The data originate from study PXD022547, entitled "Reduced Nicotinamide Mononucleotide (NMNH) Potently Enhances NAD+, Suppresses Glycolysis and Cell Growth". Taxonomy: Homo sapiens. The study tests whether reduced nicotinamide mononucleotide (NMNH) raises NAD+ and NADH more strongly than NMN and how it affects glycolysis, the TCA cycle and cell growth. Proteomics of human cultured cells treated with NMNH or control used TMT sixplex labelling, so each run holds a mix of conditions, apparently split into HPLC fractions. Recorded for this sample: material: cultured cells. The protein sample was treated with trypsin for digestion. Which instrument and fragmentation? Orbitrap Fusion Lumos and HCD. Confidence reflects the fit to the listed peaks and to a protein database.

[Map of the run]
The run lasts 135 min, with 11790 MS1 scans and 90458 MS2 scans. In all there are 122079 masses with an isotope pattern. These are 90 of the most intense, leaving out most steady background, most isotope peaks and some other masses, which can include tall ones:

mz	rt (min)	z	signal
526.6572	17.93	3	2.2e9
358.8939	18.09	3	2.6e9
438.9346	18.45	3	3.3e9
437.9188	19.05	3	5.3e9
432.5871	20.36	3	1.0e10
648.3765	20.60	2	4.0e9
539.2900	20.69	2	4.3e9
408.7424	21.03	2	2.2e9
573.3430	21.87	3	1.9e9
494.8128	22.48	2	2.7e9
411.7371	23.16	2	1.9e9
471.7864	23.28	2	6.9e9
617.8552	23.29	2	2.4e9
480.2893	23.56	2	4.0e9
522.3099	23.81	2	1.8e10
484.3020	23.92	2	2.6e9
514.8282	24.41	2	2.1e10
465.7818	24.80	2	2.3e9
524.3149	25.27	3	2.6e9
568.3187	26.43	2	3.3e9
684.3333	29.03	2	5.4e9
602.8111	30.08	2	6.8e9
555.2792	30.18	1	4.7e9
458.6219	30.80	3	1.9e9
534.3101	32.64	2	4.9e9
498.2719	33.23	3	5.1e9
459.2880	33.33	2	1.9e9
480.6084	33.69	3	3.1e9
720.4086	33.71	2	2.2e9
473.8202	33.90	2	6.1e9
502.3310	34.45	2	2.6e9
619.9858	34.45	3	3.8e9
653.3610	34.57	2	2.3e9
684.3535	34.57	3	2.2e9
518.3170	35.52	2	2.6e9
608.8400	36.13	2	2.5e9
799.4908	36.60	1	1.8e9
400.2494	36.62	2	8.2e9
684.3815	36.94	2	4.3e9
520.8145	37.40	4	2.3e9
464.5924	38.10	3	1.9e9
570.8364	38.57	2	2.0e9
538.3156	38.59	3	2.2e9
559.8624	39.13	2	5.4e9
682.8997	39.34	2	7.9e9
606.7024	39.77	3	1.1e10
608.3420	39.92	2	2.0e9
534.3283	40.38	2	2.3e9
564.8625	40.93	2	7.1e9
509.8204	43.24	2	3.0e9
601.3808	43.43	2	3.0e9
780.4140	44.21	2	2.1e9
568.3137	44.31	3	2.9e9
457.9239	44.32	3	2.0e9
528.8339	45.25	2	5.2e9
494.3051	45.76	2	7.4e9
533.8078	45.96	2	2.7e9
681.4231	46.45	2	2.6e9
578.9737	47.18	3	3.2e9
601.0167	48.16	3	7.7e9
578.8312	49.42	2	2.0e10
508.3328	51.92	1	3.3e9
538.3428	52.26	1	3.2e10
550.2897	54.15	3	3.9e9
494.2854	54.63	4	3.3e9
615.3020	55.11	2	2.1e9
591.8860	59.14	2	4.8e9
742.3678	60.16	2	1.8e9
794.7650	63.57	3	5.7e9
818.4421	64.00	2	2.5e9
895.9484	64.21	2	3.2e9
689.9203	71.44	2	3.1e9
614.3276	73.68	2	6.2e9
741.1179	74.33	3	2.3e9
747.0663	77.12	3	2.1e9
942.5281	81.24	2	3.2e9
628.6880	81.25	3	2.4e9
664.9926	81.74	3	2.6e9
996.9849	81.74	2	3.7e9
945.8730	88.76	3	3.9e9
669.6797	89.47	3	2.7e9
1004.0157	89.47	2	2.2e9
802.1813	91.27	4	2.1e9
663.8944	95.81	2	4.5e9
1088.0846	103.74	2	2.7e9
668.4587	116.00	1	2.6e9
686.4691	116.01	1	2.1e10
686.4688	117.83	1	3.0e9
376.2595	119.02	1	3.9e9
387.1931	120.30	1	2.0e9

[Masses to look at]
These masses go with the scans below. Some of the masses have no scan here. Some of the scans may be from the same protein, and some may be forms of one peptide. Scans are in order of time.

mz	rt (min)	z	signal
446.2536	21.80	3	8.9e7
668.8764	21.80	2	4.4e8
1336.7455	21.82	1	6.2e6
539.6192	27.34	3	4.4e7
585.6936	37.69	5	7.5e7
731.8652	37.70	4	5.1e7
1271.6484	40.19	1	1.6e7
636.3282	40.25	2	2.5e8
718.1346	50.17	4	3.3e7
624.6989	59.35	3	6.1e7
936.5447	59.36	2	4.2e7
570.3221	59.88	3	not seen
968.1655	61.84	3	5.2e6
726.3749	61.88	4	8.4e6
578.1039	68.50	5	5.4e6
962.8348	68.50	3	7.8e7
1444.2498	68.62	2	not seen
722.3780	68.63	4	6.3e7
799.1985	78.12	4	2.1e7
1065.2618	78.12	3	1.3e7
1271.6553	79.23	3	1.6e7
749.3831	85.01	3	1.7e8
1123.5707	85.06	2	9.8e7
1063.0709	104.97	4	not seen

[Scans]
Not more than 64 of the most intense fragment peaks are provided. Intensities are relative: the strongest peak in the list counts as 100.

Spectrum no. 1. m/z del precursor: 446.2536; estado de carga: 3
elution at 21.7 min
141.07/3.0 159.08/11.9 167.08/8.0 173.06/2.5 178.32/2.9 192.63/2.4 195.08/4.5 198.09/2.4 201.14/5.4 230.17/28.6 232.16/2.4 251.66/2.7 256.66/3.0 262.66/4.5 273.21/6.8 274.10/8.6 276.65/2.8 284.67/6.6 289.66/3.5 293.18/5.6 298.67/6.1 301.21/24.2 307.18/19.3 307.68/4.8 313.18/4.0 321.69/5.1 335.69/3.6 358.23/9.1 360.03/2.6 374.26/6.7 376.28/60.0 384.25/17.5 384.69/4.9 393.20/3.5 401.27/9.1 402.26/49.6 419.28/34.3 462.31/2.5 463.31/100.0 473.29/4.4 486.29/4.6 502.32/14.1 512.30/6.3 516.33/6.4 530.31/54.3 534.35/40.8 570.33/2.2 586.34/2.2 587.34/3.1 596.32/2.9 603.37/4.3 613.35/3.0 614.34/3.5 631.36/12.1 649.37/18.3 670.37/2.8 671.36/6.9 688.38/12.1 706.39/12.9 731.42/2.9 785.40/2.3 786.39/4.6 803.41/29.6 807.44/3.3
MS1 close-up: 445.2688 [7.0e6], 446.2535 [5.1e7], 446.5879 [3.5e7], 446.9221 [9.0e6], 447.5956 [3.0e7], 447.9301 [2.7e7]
Proposed sequence: (+229.16)-ATQTGDASK(+229.16)
Estimated probability: 99%
From: Filamin-B (FLNB, O75369)
Annotated peaks:
141.07/3.0(internal TG-H2O) 159.08/11.9(internal TG) 167.08/8.0(?) 173.06/2.5(internal GD) 178.32/2.9(?) 192.63/2.4(?) 195.08/4.5(?) 198.09/2.4(?) 201.14/5.4(?) 230.17/28.6(cleaved tag) 232.16/2.4(y2++) 251.66/2.7(?) 256.66/3.0(?) 262.66/4.5(?) 273.21/6.8(a1+) 274.10/8.6(internal TGD) 276.65/2.8(?) 284.67/6.6(?) 289.66/3.5(?) 293.18/5.6(?) 298.67/6.1(?) 301.21/24.2(b1+) 307.18/19.3(?) 307.68/4.8(?) 313.18/4.0(?) 321.69/5.1(?) 335.69/3.6(?) 358.23/9.1(?) 360.03/2.6(?) 374.26/6.7(a2+) 376.28/60.0(y1+) 384.25/17.5(b2-H2O+) 384.69/4.9(?) 393.20/3.5(?) 401.27/9.1(?) 402.26/49.6(b2+) 419.28/34.3(?) 462.31/2.5(?) 463.31/100.0(y2+) 473.29/4.4(?) 486.29/4.6(?) 502.32/14.1(a3+) 512.30/6.3(b3-H2O+) 516.33/6.4(y3-H2O+) 530.31/54.3(b3+) 534.35/40.8(y3+) 570.33/2.2(?) 586.34/2.2(?) 587.34/3.1(?) 596.32/2.9(?) 603.37/4.3(a4+) 613.35/3.0(b4-H2O+) 614.34/3.5(b4-NH3+) 631.36/12.1(b4+) 649.37/18.3(y4+) 670.37/2.8(b5-H2O+) 671.36/6.9(b5-NH3+) 688.38/12.1(b5+) 706.39/12.9(y5+) 731.42/2.9(?) 785.40/2.3(b6-H2O+) 786.39/4.6(b6-NH3+) 803.41/29.6(b6+) 807.44/3.3(y6+)

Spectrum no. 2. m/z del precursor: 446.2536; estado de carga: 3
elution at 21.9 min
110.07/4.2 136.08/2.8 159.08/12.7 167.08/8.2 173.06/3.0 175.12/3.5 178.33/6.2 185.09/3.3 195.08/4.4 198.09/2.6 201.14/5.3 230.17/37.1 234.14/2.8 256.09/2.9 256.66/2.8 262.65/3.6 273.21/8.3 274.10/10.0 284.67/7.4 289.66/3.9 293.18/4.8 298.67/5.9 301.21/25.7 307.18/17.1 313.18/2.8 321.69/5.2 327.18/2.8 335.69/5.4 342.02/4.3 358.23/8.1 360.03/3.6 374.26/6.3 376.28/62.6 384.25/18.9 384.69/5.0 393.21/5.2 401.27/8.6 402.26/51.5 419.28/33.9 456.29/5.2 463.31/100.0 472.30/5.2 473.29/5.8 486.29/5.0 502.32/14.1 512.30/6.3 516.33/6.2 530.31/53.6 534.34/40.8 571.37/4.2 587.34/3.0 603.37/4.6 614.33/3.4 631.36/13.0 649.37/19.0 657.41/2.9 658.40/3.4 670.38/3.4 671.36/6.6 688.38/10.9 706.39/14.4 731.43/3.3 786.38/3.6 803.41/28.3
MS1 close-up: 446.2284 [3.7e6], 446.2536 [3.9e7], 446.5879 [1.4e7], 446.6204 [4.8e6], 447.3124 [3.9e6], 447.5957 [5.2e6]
Same precursor as scan 1 and at about the same time. The peaks in common include that scan's b4+, b5+, b6+, y1+, y2+, y3+, y4+ and y5+.
Proposed sequence: (+229.16)-ATQTGDASK(+229.16)
Estimated probability: 99%
From: Filamin-B (FLNB, O75369)
Annotated peaks:
110.07/4.2(?) 136.08/2.8(?) 159.08/12.7(internal TG) 167.08/8.2(?) 173.06/3.0(internal GD) 175.12/3.5(?) 178.33/6.2(?) 185.09/3.3(?) 195.08/4.4(?) 198.09/2.6(?) 201.14/5.3(?) 230.17/37.1(cleaved tag) 234.14/2.8(?) 256.09/2.9(internal TGD-H2O) 256.66/2.8(?) 262.65/3.6(?) 273.21/8.3(a1+) 274.10/10.0(internal TGD) 284.67/7.4(?) 289.66/3.9(?) 293.18/4.8(?) 298.67/5.9(?) 301.21/25.7(b1+) 307.18/17.1(?) 313.18/2.8(?) 321.69/5.2(?) 327.18/2.8(?) 335.69/5.4(?) 342.02/4.3(?) 358.23/8.1(?) 360.03/3.6(?) 374.26/6.3(a2+) 376.28/62.6(y1+) 384.25/18.9(b2-H2O+) 384.69/5.0(?) 393.21/5.2(?) 401.27/8.6(?) 402.26/51.5(b2+) 419.28/33.9(?) 456.29/5.2(?) 463.31/100.0(y2+) 472.30/5.2(?) 473.29/5.8(?) 486.29/5.0(?) 502.32/14.1(a3+) 512.30/6.3(b3-H2O+) 516.33/6.2(y3-H2O+) 530.31/53.6(b3+) 534.34/40.8(y3+) 571.37/4.2(?) 587.34/3.0(?) 603.37/4.6(a4+) 614.33/3.4(b4-NH3+) 631.36/13.0(b4+) 649.37/19.0(y4+) 657.41/2.9(?) 658.40/3.4(?) 670.38/3.4(b5-H2O+) 671.36/6.6(b5-NH3+) 688.38/10.9(b5+) 706.39/14.4(y5+) 731.43/3.3(?) 786.38/3.6(b6-NH3+) 803.41/28.3(b6+)

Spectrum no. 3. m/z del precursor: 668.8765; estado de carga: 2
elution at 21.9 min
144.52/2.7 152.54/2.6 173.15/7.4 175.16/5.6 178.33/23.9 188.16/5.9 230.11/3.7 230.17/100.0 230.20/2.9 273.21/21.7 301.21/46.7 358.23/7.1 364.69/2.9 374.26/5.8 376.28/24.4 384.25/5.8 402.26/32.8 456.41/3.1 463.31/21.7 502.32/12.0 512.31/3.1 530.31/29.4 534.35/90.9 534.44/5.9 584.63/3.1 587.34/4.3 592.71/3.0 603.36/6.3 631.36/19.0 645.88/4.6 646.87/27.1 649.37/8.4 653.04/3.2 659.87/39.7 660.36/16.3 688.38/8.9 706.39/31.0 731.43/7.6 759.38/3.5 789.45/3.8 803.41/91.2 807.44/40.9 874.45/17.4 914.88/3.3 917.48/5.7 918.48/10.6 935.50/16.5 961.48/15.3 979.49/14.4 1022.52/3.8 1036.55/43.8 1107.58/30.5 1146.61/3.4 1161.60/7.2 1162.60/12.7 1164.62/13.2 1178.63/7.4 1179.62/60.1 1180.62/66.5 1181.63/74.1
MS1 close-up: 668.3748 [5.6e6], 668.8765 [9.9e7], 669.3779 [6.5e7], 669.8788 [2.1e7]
Same neutral mass as scan 1, at another charge and at about the same time. Recurring here: scan 1's b5+, b6+, y1+, y2+, y3+, y4+, y5+ and y6+.
Proposed sequence: (+229.16)-ATQTGDASK(+229.16)
Estimated probability: 99%
From: Filamin-B (FLNB, O75369)
Annotated peaks:
144.52/2.7(?) 152.54/2.6(?) 173.15/7.4(?) 175.16/5.6(?) 178.33/23.9(?) 188.16/5.9(?) 230.11/3.7(internal TQ) 230.17/100.0(cleaved tag) 230.20/2.9(?) 273.21/21.7(a1+) 301.21/46.7(b1+) 358.23/7.1(?) 364.69/2.9(?) 374.26/5.8(a2+) 376.28/24.4(y1+) 384.25/5.8(b2-H2O+) 402.26/32.8(b2+) 456.41/3.1(?) 463.31/21.7(y2+) 502.32/12.0(a3+) 512.31/3.1(b3-H2O+) 530.31/29.4(b3+) 534.35/90.9(y3+) 534.44/5.9(?) 584.63/3.1(?) 587.34/4.3(?) 592.71/3.0(?) 603.36/6.3(a4+) 631.36/19.0(b4+) 645.88/4.6(?) 646.87/27.1(?) 649.37/8.4(y4+) 653.04/3.2(?) 659.87/39.7(parent-H2O++) 660.36/16.3(parent-NH3++) 688.38/8.9(b5+) 706.39/31.0(y5+) 731.43/7.6(?) 759.38/3.5(?) 789.45/3.8(?) 803.41/91.2(b6+) 807.44/40.9(y6+) 874.45/17.4(b7+) 914.88/3.3(?) 917.48/5.7(y7-H2O+) 918.48/10.6(y7-NH3+) 935.50/16.5(y7+) 961.48/15.3(b8+) 979.49/14.4(?) 1022.52/3.8(?) 1036.55/43.8(y8+) 1107.58/30.5(?) 1146.61/3.4(?) 1161.60/7.2(?) 1162.60/12.7(?) 1164.62/13.2(?) 1178.63/7.4(?) 1179.62/60.1(?) 1180.62/66.5(?) 1181.63/74.1(?)

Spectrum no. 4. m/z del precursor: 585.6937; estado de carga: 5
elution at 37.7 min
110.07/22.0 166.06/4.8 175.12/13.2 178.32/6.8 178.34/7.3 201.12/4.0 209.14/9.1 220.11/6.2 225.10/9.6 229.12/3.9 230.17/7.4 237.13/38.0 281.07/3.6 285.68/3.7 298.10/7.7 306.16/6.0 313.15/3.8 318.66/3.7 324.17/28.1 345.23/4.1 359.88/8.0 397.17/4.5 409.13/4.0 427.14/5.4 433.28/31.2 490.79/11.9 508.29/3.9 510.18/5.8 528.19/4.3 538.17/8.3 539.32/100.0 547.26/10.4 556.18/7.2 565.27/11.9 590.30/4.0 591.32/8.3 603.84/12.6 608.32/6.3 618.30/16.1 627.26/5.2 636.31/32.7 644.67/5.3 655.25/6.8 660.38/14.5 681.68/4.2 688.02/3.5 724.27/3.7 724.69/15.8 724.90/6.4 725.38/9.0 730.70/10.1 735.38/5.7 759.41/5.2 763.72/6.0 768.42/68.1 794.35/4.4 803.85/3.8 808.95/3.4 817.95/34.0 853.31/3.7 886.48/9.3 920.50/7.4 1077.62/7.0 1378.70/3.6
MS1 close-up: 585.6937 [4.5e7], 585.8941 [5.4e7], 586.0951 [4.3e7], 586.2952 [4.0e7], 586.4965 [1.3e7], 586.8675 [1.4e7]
Proposed sequence: VHSPSGAVEEC(+57.02)HVSELEPDK(+229.16)YAVR
Estimated probability: 99%
From: Filamin-B (FLNB, O75369)
Annotated peaks:
110.07/22.0(H immonium) 166.06/4.8(?) 175.12/13.2(y1+) 178.32/6.8(?) 178.34/7.3(?) 201.12/4.0(internal VE-CO) 209.14/9.1(a2+) 220.11/6.2(?) 225.10/9.6(internal HS) 229.12/3.9(internal VE) 230.17/7.4(cleaved tag) 237.13/38.0(b2+) 281.07/3.6(?) 285.68/3.7(?) 298.10/7.7(internal C(+57.02)H) 306.16/6.0(b3-H2O+) 313.15/3.8(internal PSGA) 318.66/3.7(b7++) 324.17/28.1(b3+) 345.23/4.1(y3+) 359.88/8.0(y7+++) 397.17/4.5(internal C(+57.02)HV) 409.13/4.0(internal EC(+57.02)H-H2O) 427.14/5.4(internal EC(+57.02)H) 433.28/31.2(y5++) 490.79/11.9(y6++) 508.29/3.9(y4+) 510.18/5.8(?) 528.19/4.3(?) 538.17/8.3(?) 539.32/100.0(y7++) 547.26/10.4(b6-H2O+) 556.18/7.2(internal EEC(+57.02)H) 565.27/11.9(b6+) 590.30/4.0(?) 591.32/8.3(y13+++) 603.84/12.6(y8++) 608.32/6.3(a7+) 618.30/16.1(b7-H2O+) 627.26/5.2(?) 636.31/32.7(b7+) 644.67/5.3(y14+++) 655.25/6.8(?) 660.38/14.5(y9++) 681.68/4.2(?) 688.02/3.5(?) 724.27/3.7(?) 724.69/15.8(?) 724.90/6.4(y10++) 725.38/9.0(?) 730.70/10.1(y16+++) 735.38/5.7(b8+) 759.41/5.2(y11-H2O++) 763.72/6.0(y17+++) 768.42/68.1(y11++) 794.35/4.4(b15-H2O++) 803.85/3.8(?) 808.95/3.4(y12-H2O++) 817.95/34.0(y12++) 853.31/3.7(?) 886.48/9.3(y13++) 920.50/7.4(?) 1077.62/7.0(y7+) 1378.70/3.6(?)

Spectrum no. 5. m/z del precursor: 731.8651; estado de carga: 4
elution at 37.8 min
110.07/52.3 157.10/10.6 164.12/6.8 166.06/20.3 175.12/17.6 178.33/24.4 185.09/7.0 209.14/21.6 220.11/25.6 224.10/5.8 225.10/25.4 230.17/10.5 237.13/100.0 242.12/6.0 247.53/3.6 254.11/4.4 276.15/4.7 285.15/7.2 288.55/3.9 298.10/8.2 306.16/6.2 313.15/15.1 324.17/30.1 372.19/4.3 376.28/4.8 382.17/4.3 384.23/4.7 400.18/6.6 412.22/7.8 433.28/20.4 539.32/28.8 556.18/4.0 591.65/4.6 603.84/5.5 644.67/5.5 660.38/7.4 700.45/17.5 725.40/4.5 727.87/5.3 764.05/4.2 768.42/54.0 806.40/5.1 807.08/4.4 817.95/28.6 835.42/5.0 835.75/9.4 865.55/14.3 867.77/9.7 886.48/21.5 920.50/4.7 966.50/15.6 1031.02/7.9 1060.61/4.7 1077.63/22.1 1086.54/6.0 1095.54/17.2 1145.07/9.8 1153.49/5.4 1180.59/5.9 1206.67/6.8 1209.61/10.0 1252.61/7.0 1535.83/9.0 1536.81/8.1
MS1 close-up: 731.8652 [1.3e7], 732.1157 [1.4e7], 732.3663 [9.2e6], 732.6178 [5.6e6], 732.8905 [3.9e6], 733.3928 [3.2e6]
Same neutral mass as scan 4, at another charge and at about the same time. The peaks in common include that scan's y7+, y7++, y8++, y9++, y11++, y12++, y13++ and y14+++.
Proposed sequence: VHSPSGAVEEC(+57.02)HVSELEPDK(+229.16)YAVR
Estimated probability: 99%
From: Filamin-B (FLNB, O75369)
Annotated peaks:
110.07/52.3(H immonium) 157.10/10.6(internal SP-CO) 164.12/6.8(?) 166.06/20.3(?) 175.12/17.6(y1+) 178.33/24.4(?) 185.09/7.0(internal SP) 209.14/21.6(a2+) 220.11/25.6(?) 224.10/5.8(internal PSG-H2O) 225.10/25.4(internal HS) 230.17/10.5(cleaved tag) 237.13/100.0(b2+) 242.12/6.0(internal PSG) 247.53/3.6(?) 254.11/4.4(?) 276.15/4.7(?) 285.15/7.2(?) 288.55/3.9(?) 298.10/8.2(internal C(+57.02)H) 306.16/6.2(b3-H2O+) 313.15/15.1(internal PSGA) 324.17/30.1(b3+) 372.19/4.3(?) 376.28/4.8(?) 382.17/4.3(?) 384.23/4.7(?) 400.18/6.6(?) 412.22/7.8(internal PSGAV) 433.28/20.4(y5++) 539.32/28.8(y7++) 556.18/4.0(internal EEC(+57.02)H) 591.65/4.6(?) 603.84/5.5(y8++) 644.67/5.5(y14+++) 660.38/7.4(y9++) 700.45/17.5(?) 725.40/4.5(?) 727.87/5.3(?) 764.05/4.2(?) 768.42/54.0(y11++) 806.40/5.1(b20+++) 807.08/4.4(?) 817.95/28.6(y12++) 835.42/5.0(y20+++) 835.75/9.4(y20+++ M+1) 865.55/14.3(y5+) 867.77/9.7(y21+++) 886.48/21.5(y13++) 920.50/4.7(?) 966.50/15.6(y14++) 1031.02/7.9(y15++) 1060.61/4.7(?) 1077.63/22.1(y7+) 1086.54/6.0(y16-H2O++) 1095.54/17.2(y16++) 1145.07/9.8(y17++) 1153.49/5.4(b11+) 1180.59/5.9(y18++) 1206.67/6.8(y8+) 1209.61/10.0(?) 1252.61/7.0(y20++) 1535.83/9.0(y11+) 1536.81/8.1(?)

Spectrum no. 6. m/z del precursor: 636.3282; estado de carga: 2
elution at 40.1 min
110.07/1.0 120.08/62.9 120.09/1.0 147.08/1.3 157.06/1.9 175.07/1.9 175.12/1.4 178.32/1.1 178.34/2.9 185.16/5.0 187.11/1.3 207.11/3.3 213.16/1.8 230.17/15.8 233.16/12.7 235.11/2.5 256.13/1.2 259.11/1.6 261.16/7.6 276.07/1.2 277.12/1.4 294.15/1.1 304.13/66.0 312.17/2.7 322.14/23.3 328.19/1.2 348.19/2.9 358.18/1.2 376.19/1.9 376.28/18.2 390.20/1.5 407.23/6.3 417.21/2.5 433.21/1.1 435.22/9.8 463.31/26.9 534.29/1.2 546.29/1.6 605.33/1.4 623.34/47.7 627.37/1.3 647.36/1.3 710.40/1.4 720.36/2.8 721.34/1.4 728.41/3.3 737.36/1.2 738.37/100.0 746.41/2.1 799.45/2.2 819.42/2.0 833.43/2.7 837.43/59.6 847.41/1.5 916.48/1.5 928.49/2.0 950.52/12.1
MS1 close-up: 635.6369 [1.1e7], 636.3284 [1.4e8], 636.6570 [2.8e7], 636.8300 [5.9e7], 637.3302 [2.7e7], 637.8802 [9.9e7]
Proposed sequence: SSFLVDC(+57.02)SK(+229.16)
Estimated probability: 99%
From: Filamin-B (FLNB, O75369)
Annotated peaks:
110.07/1.0(?) 120.08/62.9(F immonium) 120.09/1.0(?) 147.08/1.3(a2+) 157.06/1.9(b2-H2O+) 175.07/1.9(b2+) 175.12/1.4(?) 178.32/1.1(?) 178.34/2.9(?) 185.16/5.0(internal LV-CO) 187.11/1.3(?) 207.11/3.3(internal SF-CO) 213.16/1.8(internal LV) 230.17/15.8(cleaved tag) 233.16/12.7(internal FL-CO) 235.11/2.5(internal SF) 256.13/1.2(?) 259.11/1.6(?) 261.16/7.6(internal FL) 276.07/1.2(internal DC(+57.02)) 277.12/1.4(?) 294.15/1.1(a3+) 304.13/66.0(b3-H2O+) 312.17/2.7(?) 322.14/23.3(b3+) 328.19/1.2(internal LVD) 348.19/2.9(internal SFL) 358.18/1.2(?) 376.19/1.9(?) 376.28/18.2(y1+) 390.20/1.5(?) 407.23/6.3(a4+) 417.21/2.5(b4-H2O+) 433.21/1.1(?) 435.22/9.8(b4+) 463.31/26.9(y2+) 534.29/1.2(b5+) 546.29/1.6(?) 605.33/1.4(y3-H2O+) 623.34/47.7(y3+) 627.37/1.3(?) 647.36/1.3(?) 710.40/1.4(?) 720.36/2.8(y4-H2O+) 721.34/1.4(y4-NH3+) 728.41/3.3(?) 737.36/1.2(?) 738.37/100.0(y4+) 746.41/2.1(?) 799.45/2.2(?) 819.42/2.0(y5-H2O+) 833.43/2.7(?) 837.43/59.6(y5+) 847.41/1.5(?) 916.48/1.5(?) 928.49/2.0(?) 950.52/12.1(y6+)

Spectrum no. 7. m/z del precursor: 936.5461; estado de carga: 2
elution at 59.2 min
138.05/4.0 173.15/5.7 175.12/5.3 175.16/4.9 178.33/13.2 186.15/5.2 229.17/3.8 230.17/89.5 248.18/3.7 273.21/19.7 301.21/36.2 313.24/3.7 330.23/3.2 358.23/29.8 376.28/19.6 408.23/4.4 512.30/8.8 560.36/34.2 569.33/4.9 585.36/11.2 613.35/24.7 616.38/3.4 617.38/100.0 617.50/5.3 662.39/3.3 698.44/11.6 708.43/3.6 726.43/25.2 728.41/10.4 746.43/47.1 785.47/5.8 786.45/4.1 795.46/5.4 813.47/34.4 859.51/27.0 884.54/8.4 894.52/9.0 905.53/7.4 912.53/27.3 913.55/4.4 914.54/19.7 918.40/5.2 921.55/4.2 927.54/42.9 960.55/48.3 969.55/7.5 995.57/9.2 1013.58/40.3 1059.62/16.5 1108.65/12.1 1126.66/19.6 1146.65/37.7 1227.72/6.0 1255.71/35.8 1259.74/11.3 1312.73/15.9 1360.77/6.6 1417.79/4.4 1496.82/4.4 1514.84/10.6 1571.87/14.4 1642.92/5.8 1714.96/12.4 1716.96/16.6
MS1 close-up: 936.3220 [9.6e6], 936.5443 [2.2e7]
Proposed sequence: (+229.16)-AGPGTLSVTIEGPSK(+229.16)
Estimated probability: 99%
From: Filamin-B (FLNB, O75369)
Annotated peaks:
138.05/4.0(?) 173.15/5.7(?) 175.12/5.3(?) 175.16/4.9(?) 178.33/13.2(?) 186.15/5.2(?) 229.17/3.8(?) 230.17/89.5(cleaved tag) 248.18/3.7(?) 273.21/19.7(a1+) 301.21/36.2(b1+) 313.24/3.7(?) 330.23/3.2(a2+) 358.23/29.8(b2+) 376.28/19.6(y1+) 408.23/4.4(?) 512.30/8.8(b4+) 560.36/34.2(y3+) 569.33/4.9(?) 585.36/11.2(a5+) 613.35/24.7(b5+) 616.38/3.4(?) 617.38/100.0(y4+) 617.50/5.3(?) 662.39/3.3(?) 698.44/11.6(a6+) 708.43/3.6(b6-H2O+) 726.43/25.2(b6+) 728.41/10.4(y5-H2O+) 746.43/47.1(y5+) 785.47/5.8(a7+) 786.45/4.1(y14++) 795.46/5.4(b7-H2O+) 813.47/34.4(b7+) 859.51/27.0(y6+) 884.54/8.4(a8+) 894.52/9.0(b8-H2O+) 905.53/7.4(?) 912.53/27.3(b8+) 913.55/4.4(?) 914.54/19.7(?) 918.40/5.2(?) 921.55/4.2(?) 927.54/42.9(parent-H2O++) 960.55/48.3(y7+) 969.55/7.5(?) 995.57/9.2(b9-H2O+) 1013.58/40.3(b9+) 1059.62/16.5(y8+) 1108.65/12.1(b10-H2O+) 1126.66/19.6(b10+) 1146.65/37.7(y9+) 1227.72/6.0(a11+) 1255.71/35.8(b11+) 1259.74/11.3(y10+) 1312.73/15.9(b12+) 1360.77/6.6(?) 1417.79/4.4(y12+) 1496.82/4.4(b14+) 1514.84/10.6(y13+) 1571.87/14.4(y14+) 1642.92/5.8(?) 1714.96/12.4(?) 1716.96/16.6(?)

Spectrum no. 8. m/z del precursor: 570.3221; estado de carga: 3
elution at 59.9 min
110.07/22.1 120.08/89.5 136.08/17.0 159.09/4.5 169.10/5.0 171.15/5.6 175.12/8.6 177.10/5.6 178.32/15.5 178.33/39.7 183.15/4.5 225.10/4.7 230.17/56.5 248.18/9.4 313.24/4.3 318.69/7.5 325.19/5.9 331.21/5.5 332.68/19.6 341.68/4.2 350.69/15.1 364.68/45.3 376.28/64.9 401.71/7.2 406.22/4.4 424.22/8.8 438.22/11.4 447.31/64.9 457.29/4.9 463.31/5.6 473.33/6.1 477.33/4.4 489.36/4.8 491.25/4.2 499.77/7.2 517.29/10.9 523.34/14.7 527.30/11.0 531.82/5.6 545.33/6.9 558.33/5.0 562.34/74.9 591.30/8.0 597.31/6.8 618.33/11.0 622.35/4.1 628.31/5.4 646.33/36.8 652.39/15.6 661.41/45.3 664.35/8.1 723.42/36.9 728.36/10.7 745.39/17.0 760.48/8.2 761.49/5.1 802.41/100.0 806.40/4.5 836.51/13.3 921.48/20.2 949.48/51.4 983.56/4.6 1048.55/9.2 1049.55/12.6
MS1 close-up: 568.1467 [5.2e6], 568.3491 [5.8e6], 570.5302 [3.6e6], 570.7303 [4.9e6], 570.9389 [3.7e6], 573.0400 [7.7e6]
Proposed sequence: (+229.16)-TGEEVGFVVDAK(+229.16)
Estimated probability: 99%
From: Filamin-B (FLNB, O75369)
Annotated peaks:
110.07/22.1(?) 120.08/89.5(F immonium) 136.08/17.0(?) 159.09/4.5(?) 169.10/5.0(?) 171.15/5.6(?) 175.12/8.6(?) 177.10/5.6(?) 178.32/15.5(?) 178.33/39.7(?) 183.15/4.5(?) 225.10/4.7(?) 230.17/56.5(cleaved tag) 248.18/9.4(?) 313.24/4.3(?) 318.69/7.5(?) 325.19/5.9(?) 331.21/5.5(b1+) 332.68/19.6(?) 341.68/4.2(?) 350.69/15.1(?) 364.68/45.3(?) 376.28/64.9(y1+) 401.71/7.2(?) 406.22/4.4(?) 424.22/8.8(?) 438.22/11.4(?) 447.31/64.9(y2+) 457.29/4.9(?) 463.31/5.6(?) 473.33/6.1(?) 477.33/4.4(?) 489.36/4.8(?) 491.25/4.2(?) 499.77/7.2(?) 517.29/10.9(b3+) 523.34/14.7(?) 527.30/11.0(?) 531.82/5.6(?) 545.33/6.9(?) 558.33/5.0(?) 562.34/74.9(y3+) 591.30/8.0(?) 597.31/6.8(?) 618.33/11.0(a4+) 622.35/4.1(?) 628.31/5.4(b4-H2O+) 646.33/36.8(b4+) 652.39/15.6(?) 661.41/45.3(y4+) 664.35/8.1(?) 723.42/36.9(?) 728.36/10.7(?) 745.39/17.0(b5+) 760.48/8.2(y5+) 761.49/5.1(?) 802.41/100.0(b6+) 806.40/4.5(?) 836.51/13.3(?) 921.48/20.2(a7+) 949.48/51.4(b7+) 983.56/4.6(?) 1048.55/9.2(b8+) 1049.55/12.6(?)

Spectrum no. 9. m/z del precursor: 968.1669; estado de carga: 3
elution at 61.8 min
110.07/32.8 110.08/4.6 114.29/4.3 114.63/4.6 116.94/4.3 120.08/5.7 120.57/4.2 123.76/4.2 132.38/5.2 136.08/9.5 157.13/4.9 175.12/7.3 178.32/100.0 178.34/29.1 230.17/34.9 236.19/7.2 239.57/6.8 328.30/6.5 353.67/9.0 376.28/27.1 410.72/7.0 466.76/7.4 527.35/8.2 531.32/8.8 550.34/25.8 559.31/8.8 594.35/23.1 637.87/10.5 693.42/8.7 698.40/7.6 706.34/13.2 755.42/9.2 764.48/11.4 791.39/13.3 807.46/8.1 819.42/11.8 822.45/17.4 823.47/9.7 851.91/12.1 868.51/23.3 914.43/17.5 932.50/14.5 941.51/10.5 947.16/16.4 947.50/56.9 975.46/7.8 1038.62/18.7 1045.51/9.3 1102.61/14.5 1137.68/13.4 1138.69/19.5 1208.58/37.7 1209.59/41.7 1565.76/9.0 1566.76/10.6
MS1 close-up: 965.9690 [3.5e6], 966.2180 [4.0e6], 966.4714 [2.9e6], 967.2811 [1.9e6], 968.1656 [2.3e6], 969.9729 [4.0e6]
Proposed sequence: (+229.16)-AGSNM(+15.99)LLIGVHGPTTPC(+57.02)EEVSMK(+229.16)
Estimated probability: 99%
From: Filamin-B (FLNB, O75369)
Annotated peaks:
110.07/32.8(H immonium) 110.08/4.6(?) 114.29/4.3(?) 114.63/4.6(?) 116.94/4.3(?) 120.08/5.7(?) 120.57/4.2(?) 123.76/4.2(?) 132.38/5.2(?) 136.08/9.5(?) 157.13/4.9(?) 175.12/7.3(?) 178.32/100.0(?) 178.34/29.1(?) 230.17/34.9(cleaved tag) 236.19/7.2(?) 239.57/6.8(?) 328.30/6.5(?) 353.67/9.0(?) 376.28/27.1(y1+) 410.72/7.0(?) 466.76/7.4(?) 527.35/8.2(?) 531.32/8.8(?) 550.34/25.8(?) 559.31/8.8(b4+) 594.35/23.1(y3+) 637.87/10.5(?) 693.42/8.7(y4+) 698.40/7.6(b12++) 706.34/13.2(b5+) 755.42/9.2(b6-CH4SO+) 764.48/11.4(?) 791.39/13.3(?) 807.46/8.1(?) 819.42/11.8(b6+) 822.45/17.4(y5+) 823.47/9.7(?) 851.91/12.1(?) 868.51/23.3(b7-CH4SO+) 914.43/17.5(?) 932.50/14.5(b7+) 941.51/10.5(?) 947.16/16.4(?) 947.50/56.9(?) 975.46/7.8(?) 1038.62/18.7(b9-CH4SO+) 1045.51/9.3(?) 1102.61/14.5(b9+) 1137.68/13.4(b10-CH4SO+) 1138.69/19.5(?) 1208.58/37.7(y8+) 1209.59/41.7(y8+ M+1) 1565.76/9.0(?) 1566.76/10.6(?)

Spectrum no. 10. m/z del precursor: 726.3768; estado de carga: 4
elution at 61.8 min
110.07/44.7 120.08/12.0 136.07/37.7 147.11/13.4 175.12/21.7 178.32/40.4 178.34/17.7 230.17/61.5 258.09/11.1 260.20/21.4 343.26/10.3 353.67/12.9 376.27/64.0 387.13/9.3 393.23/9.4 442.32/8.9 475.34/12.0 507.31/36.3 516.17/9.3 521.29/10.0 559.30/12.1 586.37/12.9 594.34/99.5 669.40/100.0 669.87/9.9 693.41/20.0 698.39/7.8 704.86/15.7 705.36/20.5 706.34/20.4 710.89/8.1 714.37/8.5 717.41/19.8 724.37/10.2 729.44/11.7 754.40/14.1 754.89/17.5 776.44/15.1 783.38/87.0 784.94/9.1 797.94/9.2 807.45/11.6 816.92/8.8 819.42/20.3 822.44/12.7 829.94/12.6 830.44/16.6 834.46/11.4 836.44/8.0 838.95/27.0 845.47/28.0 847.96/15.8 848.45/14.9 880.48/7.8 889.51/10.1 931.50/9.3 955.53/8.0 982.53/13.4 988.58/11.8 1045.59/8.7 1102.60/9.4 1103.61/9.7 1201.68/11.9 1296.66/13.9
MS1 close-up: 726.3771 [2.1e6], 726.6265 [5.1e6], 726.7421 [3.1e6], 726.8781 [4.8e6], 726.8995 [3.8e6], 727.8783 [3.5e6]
Same neutral mass as scan 9, in a different charge state and at about the same time. Shared peaks include scan 9's b5+, b6+, b9+, b12++, y1+, y3+, y4+ and y5+.
Proposed sequence: (+229.16)-AGSNM(+15.99)LLIGVHGPTTPC(+57.02)EEVSMK(+229.16)
Estimated probability: 99%
From: Filamin-B (FLNB, O75369)
Annotated peaks:
110.07/44.7(H immonium) 120.08/12.0(?) 136.07/37.7(?) 147.11/13.4(?) 175.12/21.7(?) 178.32/40.4(?) 178.34/17.7(?) 230.17/61.5(cleaved tag) 258.09/11.1(?) 260.20/21.4(?) 343.26/10.3(?) 353.67/12.9(?) 376.27/64.0(y1+) 387.13/9.3(internal PC(+57.02)E) 393.23/9.4(?) 442.32/8.9(?) 475.34/12.0(?) 507.31/36.3(y2+) 516.17/9.3(internal PC(+57.02)EE) 521.29/10.0(?) 559.30/12.1(b4+) 586.37/12.9(?) 594.34/99.5(y3+) 669.40/100.0(?) 669.87/9.9(b11++) 693.41/20.0(y4+) 698.39/7.8(b12++) 704.86/15.7(?) 705.36/20.5(?) 706.34/20.4(b5+) 710.89/8.1(?) 714.37/8.5(?) 717.41/19.8(?) 724.37/10.2(?) 729.44/11.7(?) 754.40/14.1(?) 754.89/17.5(?) 776.44/15.1(?) 783.38/87.0(?) 784.94/9.1(?) 797.94/9.2(?) 807.45/11.6(?) 816.92/8.8(?) 819.42/20.3(b6+) 822.44/12.7(y5+) 829.94/12.6(?) 830.44/16.6(?) 834.46/11.4(?) 836.44/8.0(?) 838.95/27.0(b15-H2O++) 845.47/28.0(?) 847.96/15.8(b15++) 848.45/14.9(?) 880.48/7.8(?) 889.51/10.1(?) 931.50/9.3(?) 955.53/8.0(?) 982.53/13.4(?) 988.58/11.8(?) 1045.59/8.7(b8+) 1102.60/9.4(b9+) 1103.61/9.7(b9+ M+1) 1201.68/11.9(b10+) 1296.66/13.9(?)

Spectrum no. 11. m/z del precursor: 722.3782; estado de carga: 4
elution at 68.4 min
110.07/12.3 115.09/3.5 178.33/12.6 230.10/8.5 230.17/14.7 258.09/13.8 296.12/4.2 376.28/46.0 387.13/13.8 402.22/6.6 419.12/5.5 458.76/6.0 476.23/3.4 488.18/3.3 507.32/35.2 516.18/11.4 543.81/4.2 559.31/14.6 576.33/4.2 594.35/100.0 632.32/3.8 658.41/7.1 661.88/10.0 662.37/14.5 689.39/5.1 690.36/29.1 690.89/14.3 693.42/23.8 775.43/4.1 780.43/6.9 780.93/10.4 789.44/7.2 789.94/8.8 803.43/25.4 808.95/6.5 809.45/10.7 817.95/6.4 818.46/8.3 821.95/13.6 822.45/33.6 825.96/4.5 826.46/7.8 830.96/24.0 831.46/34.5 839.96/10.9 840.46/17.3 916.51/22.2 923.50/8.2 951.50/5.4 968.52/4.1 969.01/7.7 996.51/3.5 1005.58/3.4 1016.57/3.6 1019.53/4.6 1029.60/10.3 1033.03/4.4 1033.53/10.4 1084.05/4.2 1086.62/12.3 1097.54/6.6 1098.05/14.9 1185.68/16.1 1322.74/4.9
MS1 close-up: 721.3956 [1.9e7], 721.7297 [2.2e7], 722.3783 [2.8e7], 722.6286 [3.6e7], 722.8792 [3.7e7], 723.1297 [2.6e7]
Against scan 10, this peptide measures about 15.99 Da lighter. Recurring here: that scan's b4+, y1+, y2+, y3+, y4+ and y5+. Shifted by that mass, divided by the ion's charge: that scan's b6+ to 803.43, b8+ to 1029.60, b9+ to 1086.62, b10+ to 1185.68, b11++ to 661.88.
Proposed sequence: (+229.16)-AGSNMLLIGVHGPTTPC(+57.02)EEVSMK(+229.16)
Estimated probability: 99%
From: Filamin-B (FLNB, O75369)
Annotated peaks:
110.07/12.3(H immonium) 115.09/3.5(?) 178.33/12.6(?) 230.10/8.5(internal PC(+57.02)-CO) 230.17/14.7(cleaved tag) 258.09/13.8(internal PC(+57.02)) 296.12/4.2(?) 376.28/46.0(y1+) 387.13/13.8(internal PC(+57.02)E) 402.22/6.6(?) 419.12/5.5(internal C(+57.02)EE) 458.76/6.0(?) 476.23/3.4(?) 488.18/3.3(internal TPC(+57.02)E) 507.32/35.2(y2+) 516.18/11.4(internal PC(+57.02)EE) 543.81/4.2(?) 559.31/14.6(b4+) 576.33/4.2(?) 594.35/100.0(y3+) 632.32/3.8(?) 658.41/7.1(?) 661.88/10.0(b11++) 662.37/14.5(b11++ M+1) 689.39/5.1(?) 690.36/29.1(?) 690.89/14.3(?) 693.42/23.8(y4+) 775.43/4.1(a6+) 780.43/6.9(b14-H2O++) 780.93/10.4(b14-H2O++ M+1) 789.44/7.2(b14++) 789.94/8.8(b14++ M+1) 803.43/25.4(b6+) 808.95/6.5(?) 809.45/10.7(?) 817.95/6.4(?) 818.46/8.3(?) 821.95/13.6(?) 822.45/33.6(y5+) 825.96/4.5(?) 826.46/7.8(?) 830.96/24.0(b15-H2O++) 831.46/34.5(b15-H2O++ M+1) 839.96/10.9(b15++) 840.46/17.3(b15++ M+1) 916.51/22.2(b7+) 923.50/8.2(?) 951.50/5.4(y6+) 968.52/4.1(?) 969.01/7.7(?) 996.51/3.5(?) 1005.58/3.4(?) 1016.57/3.6(?) 1019.53/4.6(?) 1029.60/10.3(b8+) 1033.03/4.4(b18++) 1033.53/10.4(y17-H2O++) 1084.05/4.2(?) 1086.62/12.3(b9+) 1097.54/6.6(b19++) 1098.05/14.9(b19++ M+1) 1185.68/16.1(b10+) 1322.74/4.9(b11+)

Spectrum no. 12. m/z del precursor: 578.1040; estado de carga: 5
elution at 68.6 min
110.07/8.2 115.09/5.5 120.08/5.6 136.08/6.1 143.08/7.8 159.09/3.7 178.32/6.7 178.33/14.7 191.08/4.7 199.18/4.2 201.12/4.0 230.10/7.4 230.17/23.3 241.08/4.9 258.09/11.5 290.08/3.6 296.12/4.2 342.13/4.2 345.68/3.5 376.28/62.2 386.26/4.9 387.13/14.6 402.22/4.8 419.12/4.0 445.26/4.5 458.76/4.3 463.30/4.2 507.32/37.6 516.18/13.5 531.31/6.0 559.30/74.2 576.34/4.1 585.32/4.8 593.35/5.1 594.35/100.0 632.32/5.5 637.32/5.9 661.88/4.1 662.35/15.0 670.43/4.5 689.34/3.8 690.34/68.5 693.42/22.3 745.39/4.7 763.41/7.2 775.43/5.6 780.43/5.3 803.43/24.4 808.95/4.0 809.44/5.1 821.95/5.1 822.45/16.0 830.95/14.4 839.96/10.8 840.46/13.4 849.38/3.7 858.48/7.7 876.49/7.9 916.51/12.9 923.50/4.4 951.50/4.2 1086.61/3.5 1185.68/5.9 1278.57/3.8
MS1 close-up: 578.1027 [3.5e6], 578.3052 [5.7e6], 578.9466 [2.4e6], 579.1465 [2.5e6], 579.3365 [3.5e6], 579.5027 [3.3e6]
The same neutral mass as scan 11, in a different charge state and at about the same time. The peaks in common include scan 11's b11++, b15++, y1+, y2+, y3+, y4+, y5+ and y6+.
Proposed sequence: (+229.16)-AGSNMLLIGVHGPTTPC(+57.02)EEVSMK(+229.16)
Estimated probability: 99%
From: Filamin-B (FLNB, O75369)
Annotated peaks:
110.07/8.2(H immonium) 115.09/5.5(?) 120.08/5.6(?) 136.08/6.1(?) 143.08/7.8(?) 159.09/3.7(?) 178.32/6.7(?) 178.33/14.7(?) 191.08/4.7(?) 199.18/4.2(?) 201.12/4.0(?) 230.10/7.4(internal PC(+57.02)-CO) 230.17/23.3(cleaved tag) 241.08/4.9(?) 258.09/11.5(internal PC(+57.02)) 290.08/3.6(internal C(+57.02)E) 296.12/4.2(?) 342.13/4.2(?) 345.68/3.5(?) 376.28/62.2(y1+) 386.26/4.9(?) 387.13/14.6(internal PC(+57.02)E) 402.22/4.8(?) 419.12/4.0(internal C(+57.02)EE) 445.26/4.5(b3+) 458.76/4.3(?) 463.30/4.2(?) 507.32/37.6(y2+) 516.18/13.5(internal PC(+57.02)EE) 531.31/6.0(a4+) 559.30/74.2(b4+) 576.34/4.1(y3-H2O+) 585.32/4.8(?) 593.35/5.1(?) 594.35/100.0(y3+) 632.32/5.5(?) 637.32/5.9(?) 661.88/4.1(b11++) 662.35/15.0(a5+) 670.43/4.5(?) 689.34/3.8(?) 690.34/68.5(b5+) 693.42/22.3(y4+) 745.39/4.7(?) 763.41/7.2(?) 775.43/5.6(a6+) 780.43/5.3(b14-H2O++) 803.43/24.4(b6+) 808.95/4.0(?) 809.44/5.1(?) 821.95/5.1(?) 822.45/16.0(y5+) 830.95/14.4(b15-H2O++) 839.96/10.8(b15++) 840.46/13.4(b15++ M+1) 849.38/3.7(?) 858.48/7.7(?) 876.49/7.9(?) 916.51/12.9(b7+) 923.50/4.4(?) 951.50/4.2(y6+) 1086.61/3.5(b9+) 1185.68/5.9(b10+) 1278.57/3.8(?)

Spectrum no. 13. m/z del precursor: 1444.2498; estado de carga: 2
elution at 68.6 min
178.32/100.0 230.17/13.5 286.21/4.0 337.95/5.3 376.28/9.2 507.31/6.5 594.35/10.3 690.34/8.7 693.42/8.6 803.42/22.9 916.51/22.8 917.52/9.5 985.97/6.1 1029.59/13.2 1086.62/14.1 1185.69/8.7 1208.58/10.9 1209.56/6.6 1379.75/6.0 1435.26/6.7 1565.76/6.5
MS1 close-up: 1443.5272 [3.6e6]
Proposed sequence: (+229.16)-AGSNMLLIGVHGPTTPC(+57.02)EEVSMK(+229.16) isolated at M+1
Estimated probability: 99%
From: Filamin-B (FLNB, O75369)
Annotated peaks:
178.32/100.0(?) 230.17/13.5(cleaved tag) 286.21/4.0(?) 337.95/5.3(?) 376.28/9.2(y1+) 507.31/6.5(y2+) 594.35/10.3(y3+) 690.34/8.7(b5+) 693.42/8.6(y4+) 803.42/22.9(b6+) 916.51/22.8(b7+) 917.52/9.5(?) 985.97/6.1(?) 1029.59/13.2(b8+) 1086.62/14.1(b9+) 1185.69/8.7(b10+) 1208.58/10.9(y8+) 1209.56/6.6(?) 1379.75/6.0(b12+) 1435.26/6.7(parent-NH3++) 1565.76/6.5(?)

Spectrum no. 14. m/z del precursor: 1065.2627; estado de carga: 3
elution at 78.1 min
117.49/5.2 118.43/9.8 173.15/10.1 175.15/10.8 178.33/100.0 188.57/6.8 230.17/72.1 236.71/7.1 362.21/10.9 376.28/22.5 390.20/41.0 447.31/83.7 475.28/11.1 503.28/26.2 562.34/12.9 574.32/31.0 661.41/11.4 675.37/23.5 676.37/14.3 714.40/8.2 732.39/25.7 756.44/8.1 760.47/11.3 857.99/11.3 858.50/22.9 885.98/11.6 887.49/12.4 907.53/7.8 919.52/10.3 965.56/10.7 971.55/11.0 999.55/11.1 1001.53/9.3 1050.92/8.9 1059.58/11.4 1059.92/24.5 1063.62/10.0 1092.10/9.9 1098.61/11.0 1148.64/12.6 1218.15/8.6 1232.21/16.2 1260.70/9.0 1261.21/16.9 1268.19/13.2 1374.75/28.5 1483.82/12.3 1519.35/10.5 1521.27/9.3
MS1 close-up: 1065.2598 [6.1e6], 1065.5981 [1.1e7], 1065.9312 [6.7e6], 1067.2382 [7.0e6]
Relative to scan 8, this peptide measures about 1484.82 Da heavier. Recurring here: scan 8's y1+, y2+, y3+, y4+ and y5+.
Proposed sequence: (+229.16)-C(+57.02)LATGPGIASTVK(+229.16)TGEEVGFVVDAK(+229.16)
Estimated probability: 99%
From: Filamin-B (FLNB, O75369)
Annotated peaks:
117.49/5.2(?) 118.43/9.8(?) 173.15/10.1(?) 175.15/10.8(?) 178.33/100.0(?) 188.57/6.8(?) 230.17/72.1(cleaved tag) 236.71/7.1(?) 362.21/10.9(a1+) 376.28/22.5(y1+) 390.20/41.0(b1+) 447.31/83.7(y2+) 475.28/11.1(?) 503.28/26.2(b2+) 562.34/12.9(y3+) 574.32/31.0(b3+) 661.41/11.4(y4+) 675.37/23.5(b4+) 676.37/14.3(?) 714.40/8.2(?) 732.39/25.7(b5+) 756.44/8.1(?) 760.47/11.3(y5+) 857.99/11.3(b13++) 858.50/22.9(b13++ M+1) 885.98/11.6(?) 887.49/12.4(?) 907.53/7.8(?) 919.52/10.3(?) 965.56/10.7(?) 971.55/11.0(a8+) 999.55/11.1(b8+) 1001.53/9.3(?) 1050.92/8.9(?) 1059.58/11.4(parent-NH3+++) 1059.92/24.5(parent-NH3+++ M+1) 1063.62/10.0(?) 1092.10/9.9(?) 1098.61/11.0(?) 1148.64/12.6(?) 1218.15/8.6(?) 1232.21/16.2(?) 1260.70/9.0(?) 1261.21/16.9(?) 1268.19/13.2(?) 1374.75/28.5(?) 1483.82/12.3(?) 1519.35/10.5(?) 1521.27/9.3(?)

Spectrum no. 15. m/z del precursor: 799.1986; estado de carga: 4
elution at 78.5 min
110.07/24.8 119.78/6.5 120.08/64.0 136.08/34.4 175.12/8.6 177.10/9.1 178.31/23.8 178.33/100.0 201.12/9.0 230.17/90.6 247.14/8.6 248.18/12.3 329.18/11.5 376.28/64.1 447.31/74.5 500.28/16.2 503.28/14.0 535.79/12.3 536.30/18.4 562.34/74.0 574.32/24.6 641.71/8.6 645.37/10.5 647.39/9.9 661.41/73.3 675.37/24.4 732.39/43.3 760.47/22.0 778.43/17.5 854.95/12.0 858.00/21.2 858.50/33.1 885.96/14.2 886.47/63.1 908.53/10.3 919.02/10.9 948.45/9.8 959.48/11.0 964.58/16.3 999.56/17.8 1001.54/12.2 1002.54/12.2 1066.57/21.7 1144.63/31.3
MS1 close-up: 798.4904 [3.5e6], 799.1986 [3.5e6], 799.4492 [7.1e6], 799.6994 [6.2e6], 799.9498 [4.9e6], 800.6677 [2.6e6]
The same neutral mass as scan 14, in a different charge state and at about the same time. The peaks in common include that scan's b5+, b8+, b13++, y1+, y2+, y3+, y4+ and y5+.
Proposed sequence: (+229.16)-C(+57.02)LATGPGIASTVK(+229.16)TGEEVGFVVDAK(+229.16)
Estimated probability: 99%
From: Filamin-B (FLNB, O75369)
Annotated peaks:
110.07/24.8(?) 119.78/6.5(?) 120.08/64.0(F immonium) 136.08/34.4(?) 175.12/8.6(?) 177.10/9.1(?) 178.31/23.8(?) 178.33/100.0(?) 201.12/9.0(internal TV) 230.17/90.6(cleaved tag) 247.14/8.6(internal FV) 248.18/12.3(?) 329.18/11.5(internal GIAS) 376.28/64.1(y1+) 447.31/74.5(y2+) 500.28/16.2(?) 503.28/14.0(b2+) 535.79/12.3(?) 536.30/18.4(?) 562.34/74.0(y3+) 574.32/24.6(b3+) 641.71/8.6(?) 645.37/10.5(internal K(+229.16)TGE) 647.39/9.9(?) 661.41/73.3(y4+) 675.37/24.4(b4+) 732.39/43.3(b5+) 760.47/22.0(y5+) 778.43/17.5(?) 854.95/12.0(?) 858.00/21.2(b13++) 858.50/33.1(b13++ M+1) 885.96/14.2(?) 886.47/63.1(b7+) 908.53/10.3(b14++) 919.02/10.9(y13++) 948.45/9.8(?) 959.48/11.0(?) 964.58/16.3(y7+) 999.56/17.8(b8+) 1001.54/12.2(b16++) 1002.54/12.2(?) 1066.57/21.7(?) 1144.63/31.3(?)

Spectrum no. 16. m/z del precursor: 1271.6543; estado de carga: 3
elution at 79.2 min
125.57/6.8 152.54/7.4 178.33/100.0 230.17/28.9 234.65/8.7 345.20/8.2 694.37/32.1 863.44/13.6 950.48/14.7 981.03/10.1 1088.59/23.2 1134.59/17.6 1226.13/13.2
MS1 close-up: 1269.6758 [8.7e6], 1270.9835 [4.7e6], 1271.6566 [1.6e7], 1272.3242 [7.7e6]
Proposed sequence: (+229.16)-DAGYGGISLAVEGPSK(+229.16)VDIQTEDLEDGTC(+57.02)K(+229.16) isolated at M+1
Estimated probability: 60%
From: Filamin-B (FLNB, O75369), if the peptide is right
Annotated peaks:
125.57/6.8(?) 152.54/7.4(?) 178.33/100.0(?) 230.17/28.9(cleaved tag) 234.65/8.7(?) 345.20/8.2(b1+) 694.37/32.1(y4+) 863.44/13.6(b7+) 950.48/14.7(b8+) 981.03/10.1(b16++) 1088.59/23.2(?) 1134.59/17.6(b10+) 1226.13/13.2(?)

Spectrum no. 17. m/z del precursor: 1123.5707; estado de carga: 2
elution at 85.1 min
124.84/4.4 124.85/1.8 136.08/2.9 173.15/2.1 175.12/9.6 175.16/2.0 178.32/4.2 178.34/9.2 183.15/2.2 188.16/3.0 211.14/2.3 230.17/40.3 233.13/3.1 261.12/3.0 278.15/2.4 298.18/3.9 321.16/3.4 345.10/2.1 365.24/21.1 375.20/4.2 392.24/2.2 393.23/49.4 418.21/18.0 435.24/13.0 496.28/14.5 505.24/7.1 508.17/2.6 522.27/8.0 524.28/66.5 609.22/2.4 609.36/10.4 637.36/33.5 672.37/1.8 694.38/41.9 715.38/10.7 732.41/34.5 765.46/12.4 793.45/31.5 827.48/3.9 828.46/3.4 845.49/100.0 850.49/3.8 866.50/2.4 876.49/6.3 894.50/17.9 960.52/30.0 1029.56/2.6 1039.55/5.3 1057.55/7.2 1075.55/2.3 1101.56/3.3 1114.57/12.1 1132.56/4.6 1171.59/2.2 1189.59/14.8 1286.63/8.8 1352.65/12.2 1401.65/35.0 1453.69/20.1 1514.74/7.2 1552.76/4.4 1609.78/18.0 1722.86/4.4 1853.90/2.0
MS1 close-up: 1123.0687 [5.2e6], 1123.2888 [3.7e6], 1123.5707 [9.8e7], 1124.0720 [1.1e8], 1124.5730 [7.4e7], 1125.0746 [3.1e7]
Proposed sequence: (+229.16)-YMIGVTYGGDDIPLSPYR
Estimated probability: 99%
From: Filamin-B (FLNB, O75369)
Annotated peaks:
124.84/4.4(?) 124.85/1.8(?) 136.08/2.9(Y immonium) 173.15/2.1(?) 175.12/9.6(y1+) 175.16/2.0(?) 178.32/4.2(?) 178.34/9.2(?) 183.15/2.2(internal IP-CO) 188.16/3.0(?) 211.14/2.3(internal IP) 230.17/40.3(cleaved tag) 233.13/3.1(internal PY-CO) 261.12/3.0(internal PY) 278.15/2.4(?) 298.18/3.9(internal PLS) 321.16/3.4(y2-NH3+) 345.10/2.1(internal GGDD) 365.24/21.1(a1+) 375.20/4.2(?) 392.24/2.2(?) 393.23/49.4(b1+) 418.21/18.0(y3-NH3+) 435.24/13.0(y3+) 496.28/14.5(a2+) 505.24/7.1(y4-NH3+) 508.17/2.6(?) 522.27/8.0(y4+) 524.28/66.5(b2+) 609.22/2.4(?) 609.36/10.4(a3+) 637.36/33.5(b3+) 672.37/1.8(?) 694.38/41.9(b4+) 715.38/10.7(y6-NH3+) 732.41/34.5(y6+) 765.46/12.4(a5+) 793.45/31.5(b5+) 827.48/3.9(y7-H2O+) 828.46/3.4(y7-NH3+) 845.49/100.0(y7+) 850.49/3.8(?) 866.50/2.4(a6+) 876.49/6.3(b6-H2O+) 894.50/17.9(b6+) 960.52/30.0(y8+) 1029.56/2.6(a7+) 1039.55/5.3(b7-H2O+) 1057.55/7.2(b7+) 1075.55/2.3(y9+) 1101.56/3.3(?) 1114.57/12.1(b8+) 1132.56/4.6(y10+) 1171.59/2.2(?) 1189.59/14.8(y11+) 1286.63/8.8(b10+) 1352.65/12.2(y12+) 1401.65/35.0(b11+) 1453.69/20.1(y13+) 1514.74/7.2(b12+) 1552.76/4.4(y14+) 1609.78/18.0(y15+) 1722.86/4.4(y16+) 1853.90/2.0(y17+)

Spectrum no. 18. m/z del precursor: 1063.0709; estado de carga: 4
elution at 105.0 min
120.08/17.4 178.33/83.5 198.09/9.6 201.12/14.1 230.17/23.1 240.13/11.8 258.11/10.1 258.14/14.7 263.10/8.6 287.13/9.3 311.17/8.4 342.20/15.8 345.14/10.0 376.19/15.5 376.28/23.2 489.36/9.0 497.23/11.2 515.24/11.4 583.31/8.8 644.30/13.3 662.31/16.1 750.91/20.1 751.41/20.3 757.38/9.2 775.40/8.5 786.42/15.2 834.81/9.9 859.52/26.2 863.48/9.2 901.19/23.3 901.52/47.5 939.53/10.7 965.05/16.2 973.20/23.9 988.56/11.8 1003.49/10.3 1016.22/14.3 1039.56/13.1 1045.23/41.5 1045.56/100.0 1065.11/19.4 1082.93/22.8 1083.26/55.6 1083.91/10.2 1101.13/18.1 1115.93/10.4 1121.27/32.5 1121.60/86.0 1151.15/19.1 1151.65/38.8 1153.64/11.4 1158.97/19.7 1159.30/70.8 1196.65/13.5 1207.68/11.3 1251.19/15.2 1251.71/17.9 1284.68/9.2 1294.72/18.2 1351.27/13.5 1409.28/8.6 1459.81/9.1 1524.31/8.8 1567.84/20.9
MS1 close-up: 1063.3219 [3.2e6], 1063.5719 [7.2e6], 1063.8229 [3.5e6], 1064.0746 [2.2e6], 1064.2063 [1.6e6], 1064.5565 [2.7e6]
Proposed sequence: LGSAADFLLDISETDLSSLTASIK(+229.16)APSGRDEPC(+57.02)LLK(+229.16)
Estimated probability: 99%
From: Filamin-B (FLNB, O75369)
Annotated peaks:
120.08/17.4(F immonium) 178.33/83.5(?) 198.09/9.6(?) 201.12/14.1(internal IS) 230.17/23.1(cleaved tag) 240.13/11.8(b3-H2O+) 258.11/10.1(internal AAD) 258.14/14.7(b3+) 263.10/8.6(internal DF) 287.13/9.3(internal GSAA) 311.17/8.4(b4-H2O+) 342.20/15.8(internal LLD) 345.14/10.0(internal SAAD) 376.19/15.5(internal DFL) 376.28/23.2(y1+) 489.36/9.0(y2+) 497.23/11.2(b6-H2O+) 515.24/11.4(b6+) 583.31/8.8(?) 644.30/13.3(b7-H2O+) 662.31/16.1(b7+) 750.91/20.1(y11++) 751.41/20.3(y11++ M+1) 757.38/9.2(b8-H2O+) 775.40/8.5(b8+) 786.42/15.2(y12++) 834.81/9.9(?) 859.52/26.2(y5+) 863.48/9.2(y20+++) 901.19/23.3(y21+++) 901.52/47.5(y21+++ M+1) 939.53/10.7(y22+++) 965.05/16.2(y13++) 973.20/23.9(y23+++) 988.56/11.8(y6+) 1003.49/10.3(b10+) 1016.22/14.3(y24+++) 1039.56/13.1(?) 1045.23/41.5(y25+++) 1045.56/100.0(y25+++ M+1) 1065.11/19.4(y15++) 1082.93/22.8(y26+++) 1083.26/55.6(y26+++ M+1) 1083.91/10.2(?) 1101.13/18.1(?) 1115.93/10.4(?) 1121.27/32.5(y27+++) 1121.60/86.0(y27+++ M+1) 1151.15/19.1(y17++) 1151.65/38.8(y17++ M+1) 1153.64/11.4(?) 1158.97/19.7(y28+++) 1159.30/70.8(?) 1196.65/13.5(y29+++) 1207.68/11.3(y18++) 1251.19/15.2(y19++) 1251.71/17.9(?) 1284.68/9.2(?) 1294.72/18.2(y20++) 1351.27/13.5(y21++) 1409.28/8.6(?) 1459.81/9.1(?) 1524.31/8.8(?) 1567.84/20.9(?)

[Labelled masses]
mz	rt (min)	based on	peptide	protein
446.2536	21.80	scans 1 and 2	(+229.16)-ATQTGDASK(+229.16)	FLNB
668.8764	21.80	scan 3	(+229.16)-ATQTGDASK(+229.16)	FLNB
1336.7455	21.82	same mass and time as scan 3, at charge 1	(+229.16)-ATQTGDASK(+229.16)	FLNB
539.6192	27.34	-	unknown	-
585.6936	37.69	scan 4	VHSPSGAVEEC(+57.02)HVSELEPDK(+229.16)YAVR	FLNB
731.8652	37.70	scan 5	VHSPSGAVEEC(+57.02)HVSELEPDK(+229.16)YAVR	FLNB
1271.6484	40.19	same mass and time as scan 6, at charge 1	SSFLVDC(+57.02)SK(+229.16)	FLNB
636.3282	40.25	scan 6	SSFLVDC(+57.02)SK(+229.16)	FLNB
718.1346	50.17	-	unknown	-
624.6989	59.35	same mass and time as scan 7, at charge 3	(+229.16)-AGPGTLSVTIEGPSK(+229.16)	FLNB
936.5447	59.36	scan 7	(+229.16)-AGPGTLSVTIEGPSK(+229.16)	FLNB
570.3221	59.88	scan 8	(+229.16)-TGEEVGFVVDAK(+229.16)	FLNB
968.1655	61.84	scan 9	(+229.16)-AGSNM(+15.99)LLIGVHGPTTPC(+57.02)EEVSMK(+229.16)	FLNB
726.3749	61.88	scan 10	(+229.16)-AGSNM(+15.99)LLIGVHGPTTPC(+57.02)EEVSMK(+229.16)	FLNB
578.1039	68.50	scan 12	(+229.16)-AGSNMLLIGVHGPTTPC(+57.02)EEVSMK(+229.16)	FLNB
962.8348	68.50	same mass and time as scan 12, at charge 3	(+229.16)-AGSNMLLIGVHGPTTPC(+57.02)EEVSMK(+229.16)	FLNB
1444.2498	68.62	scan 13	(+229.16)-AGSNMLLIGVHGPTTPC(+57.02)EEVSMK(+229.16) isolated at M+1	FLNB
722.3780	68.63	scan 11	(+229.16)-AGSNMLLIGVHGPTTPC(+57.02)EEVSMK(+229.16)	FLNB
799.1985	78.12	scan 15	(+229.16)-C(+57.02)LATGPGIASTVK(+229.16)TGEEVGFVVDAK(+229.16)	FLNB
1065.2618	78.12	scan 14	(+229.16)-C(+57.02)LATGPGIASTVK(+229.16)TGEEVGFVVDAK(+229.16)	FLNB
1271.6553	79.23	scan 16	(+229.16)-DAGYGGISLAVEGPSK(+229.16)VDIQTEDLEDGTC(+57.02)K(+229.16) isolated at M+1 (uncertain)	FLNB, if the peptide is right
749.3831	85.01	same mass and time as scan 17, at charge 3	(+229.16)-YMIGVTYGGDDIPLSPYR	FLNB
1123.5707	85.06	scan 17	(+229.16)-YMIGVTYGGDDIPLSPYR	FLNB
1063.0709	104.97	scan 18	LGSAADFLLDISETDLSSLTASIK(+229.16)APSGRDEPC(+57.02)LLK(+229.16)	FLNB

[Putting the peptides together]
- Scans 1, 2, 3, 4, 5, 6, 7, 8, 9, 10, 11, 12, 13, 14, 15, 17 and 18: 9 peptides of Filamin-B (FLNB, O75369). These scans cover residues 1588-1605, 1608-1641, 1920-1955, 2323-2346, 2412-2426 and 2531-2562 of its 2602 residues. Scan 16 may belong here too.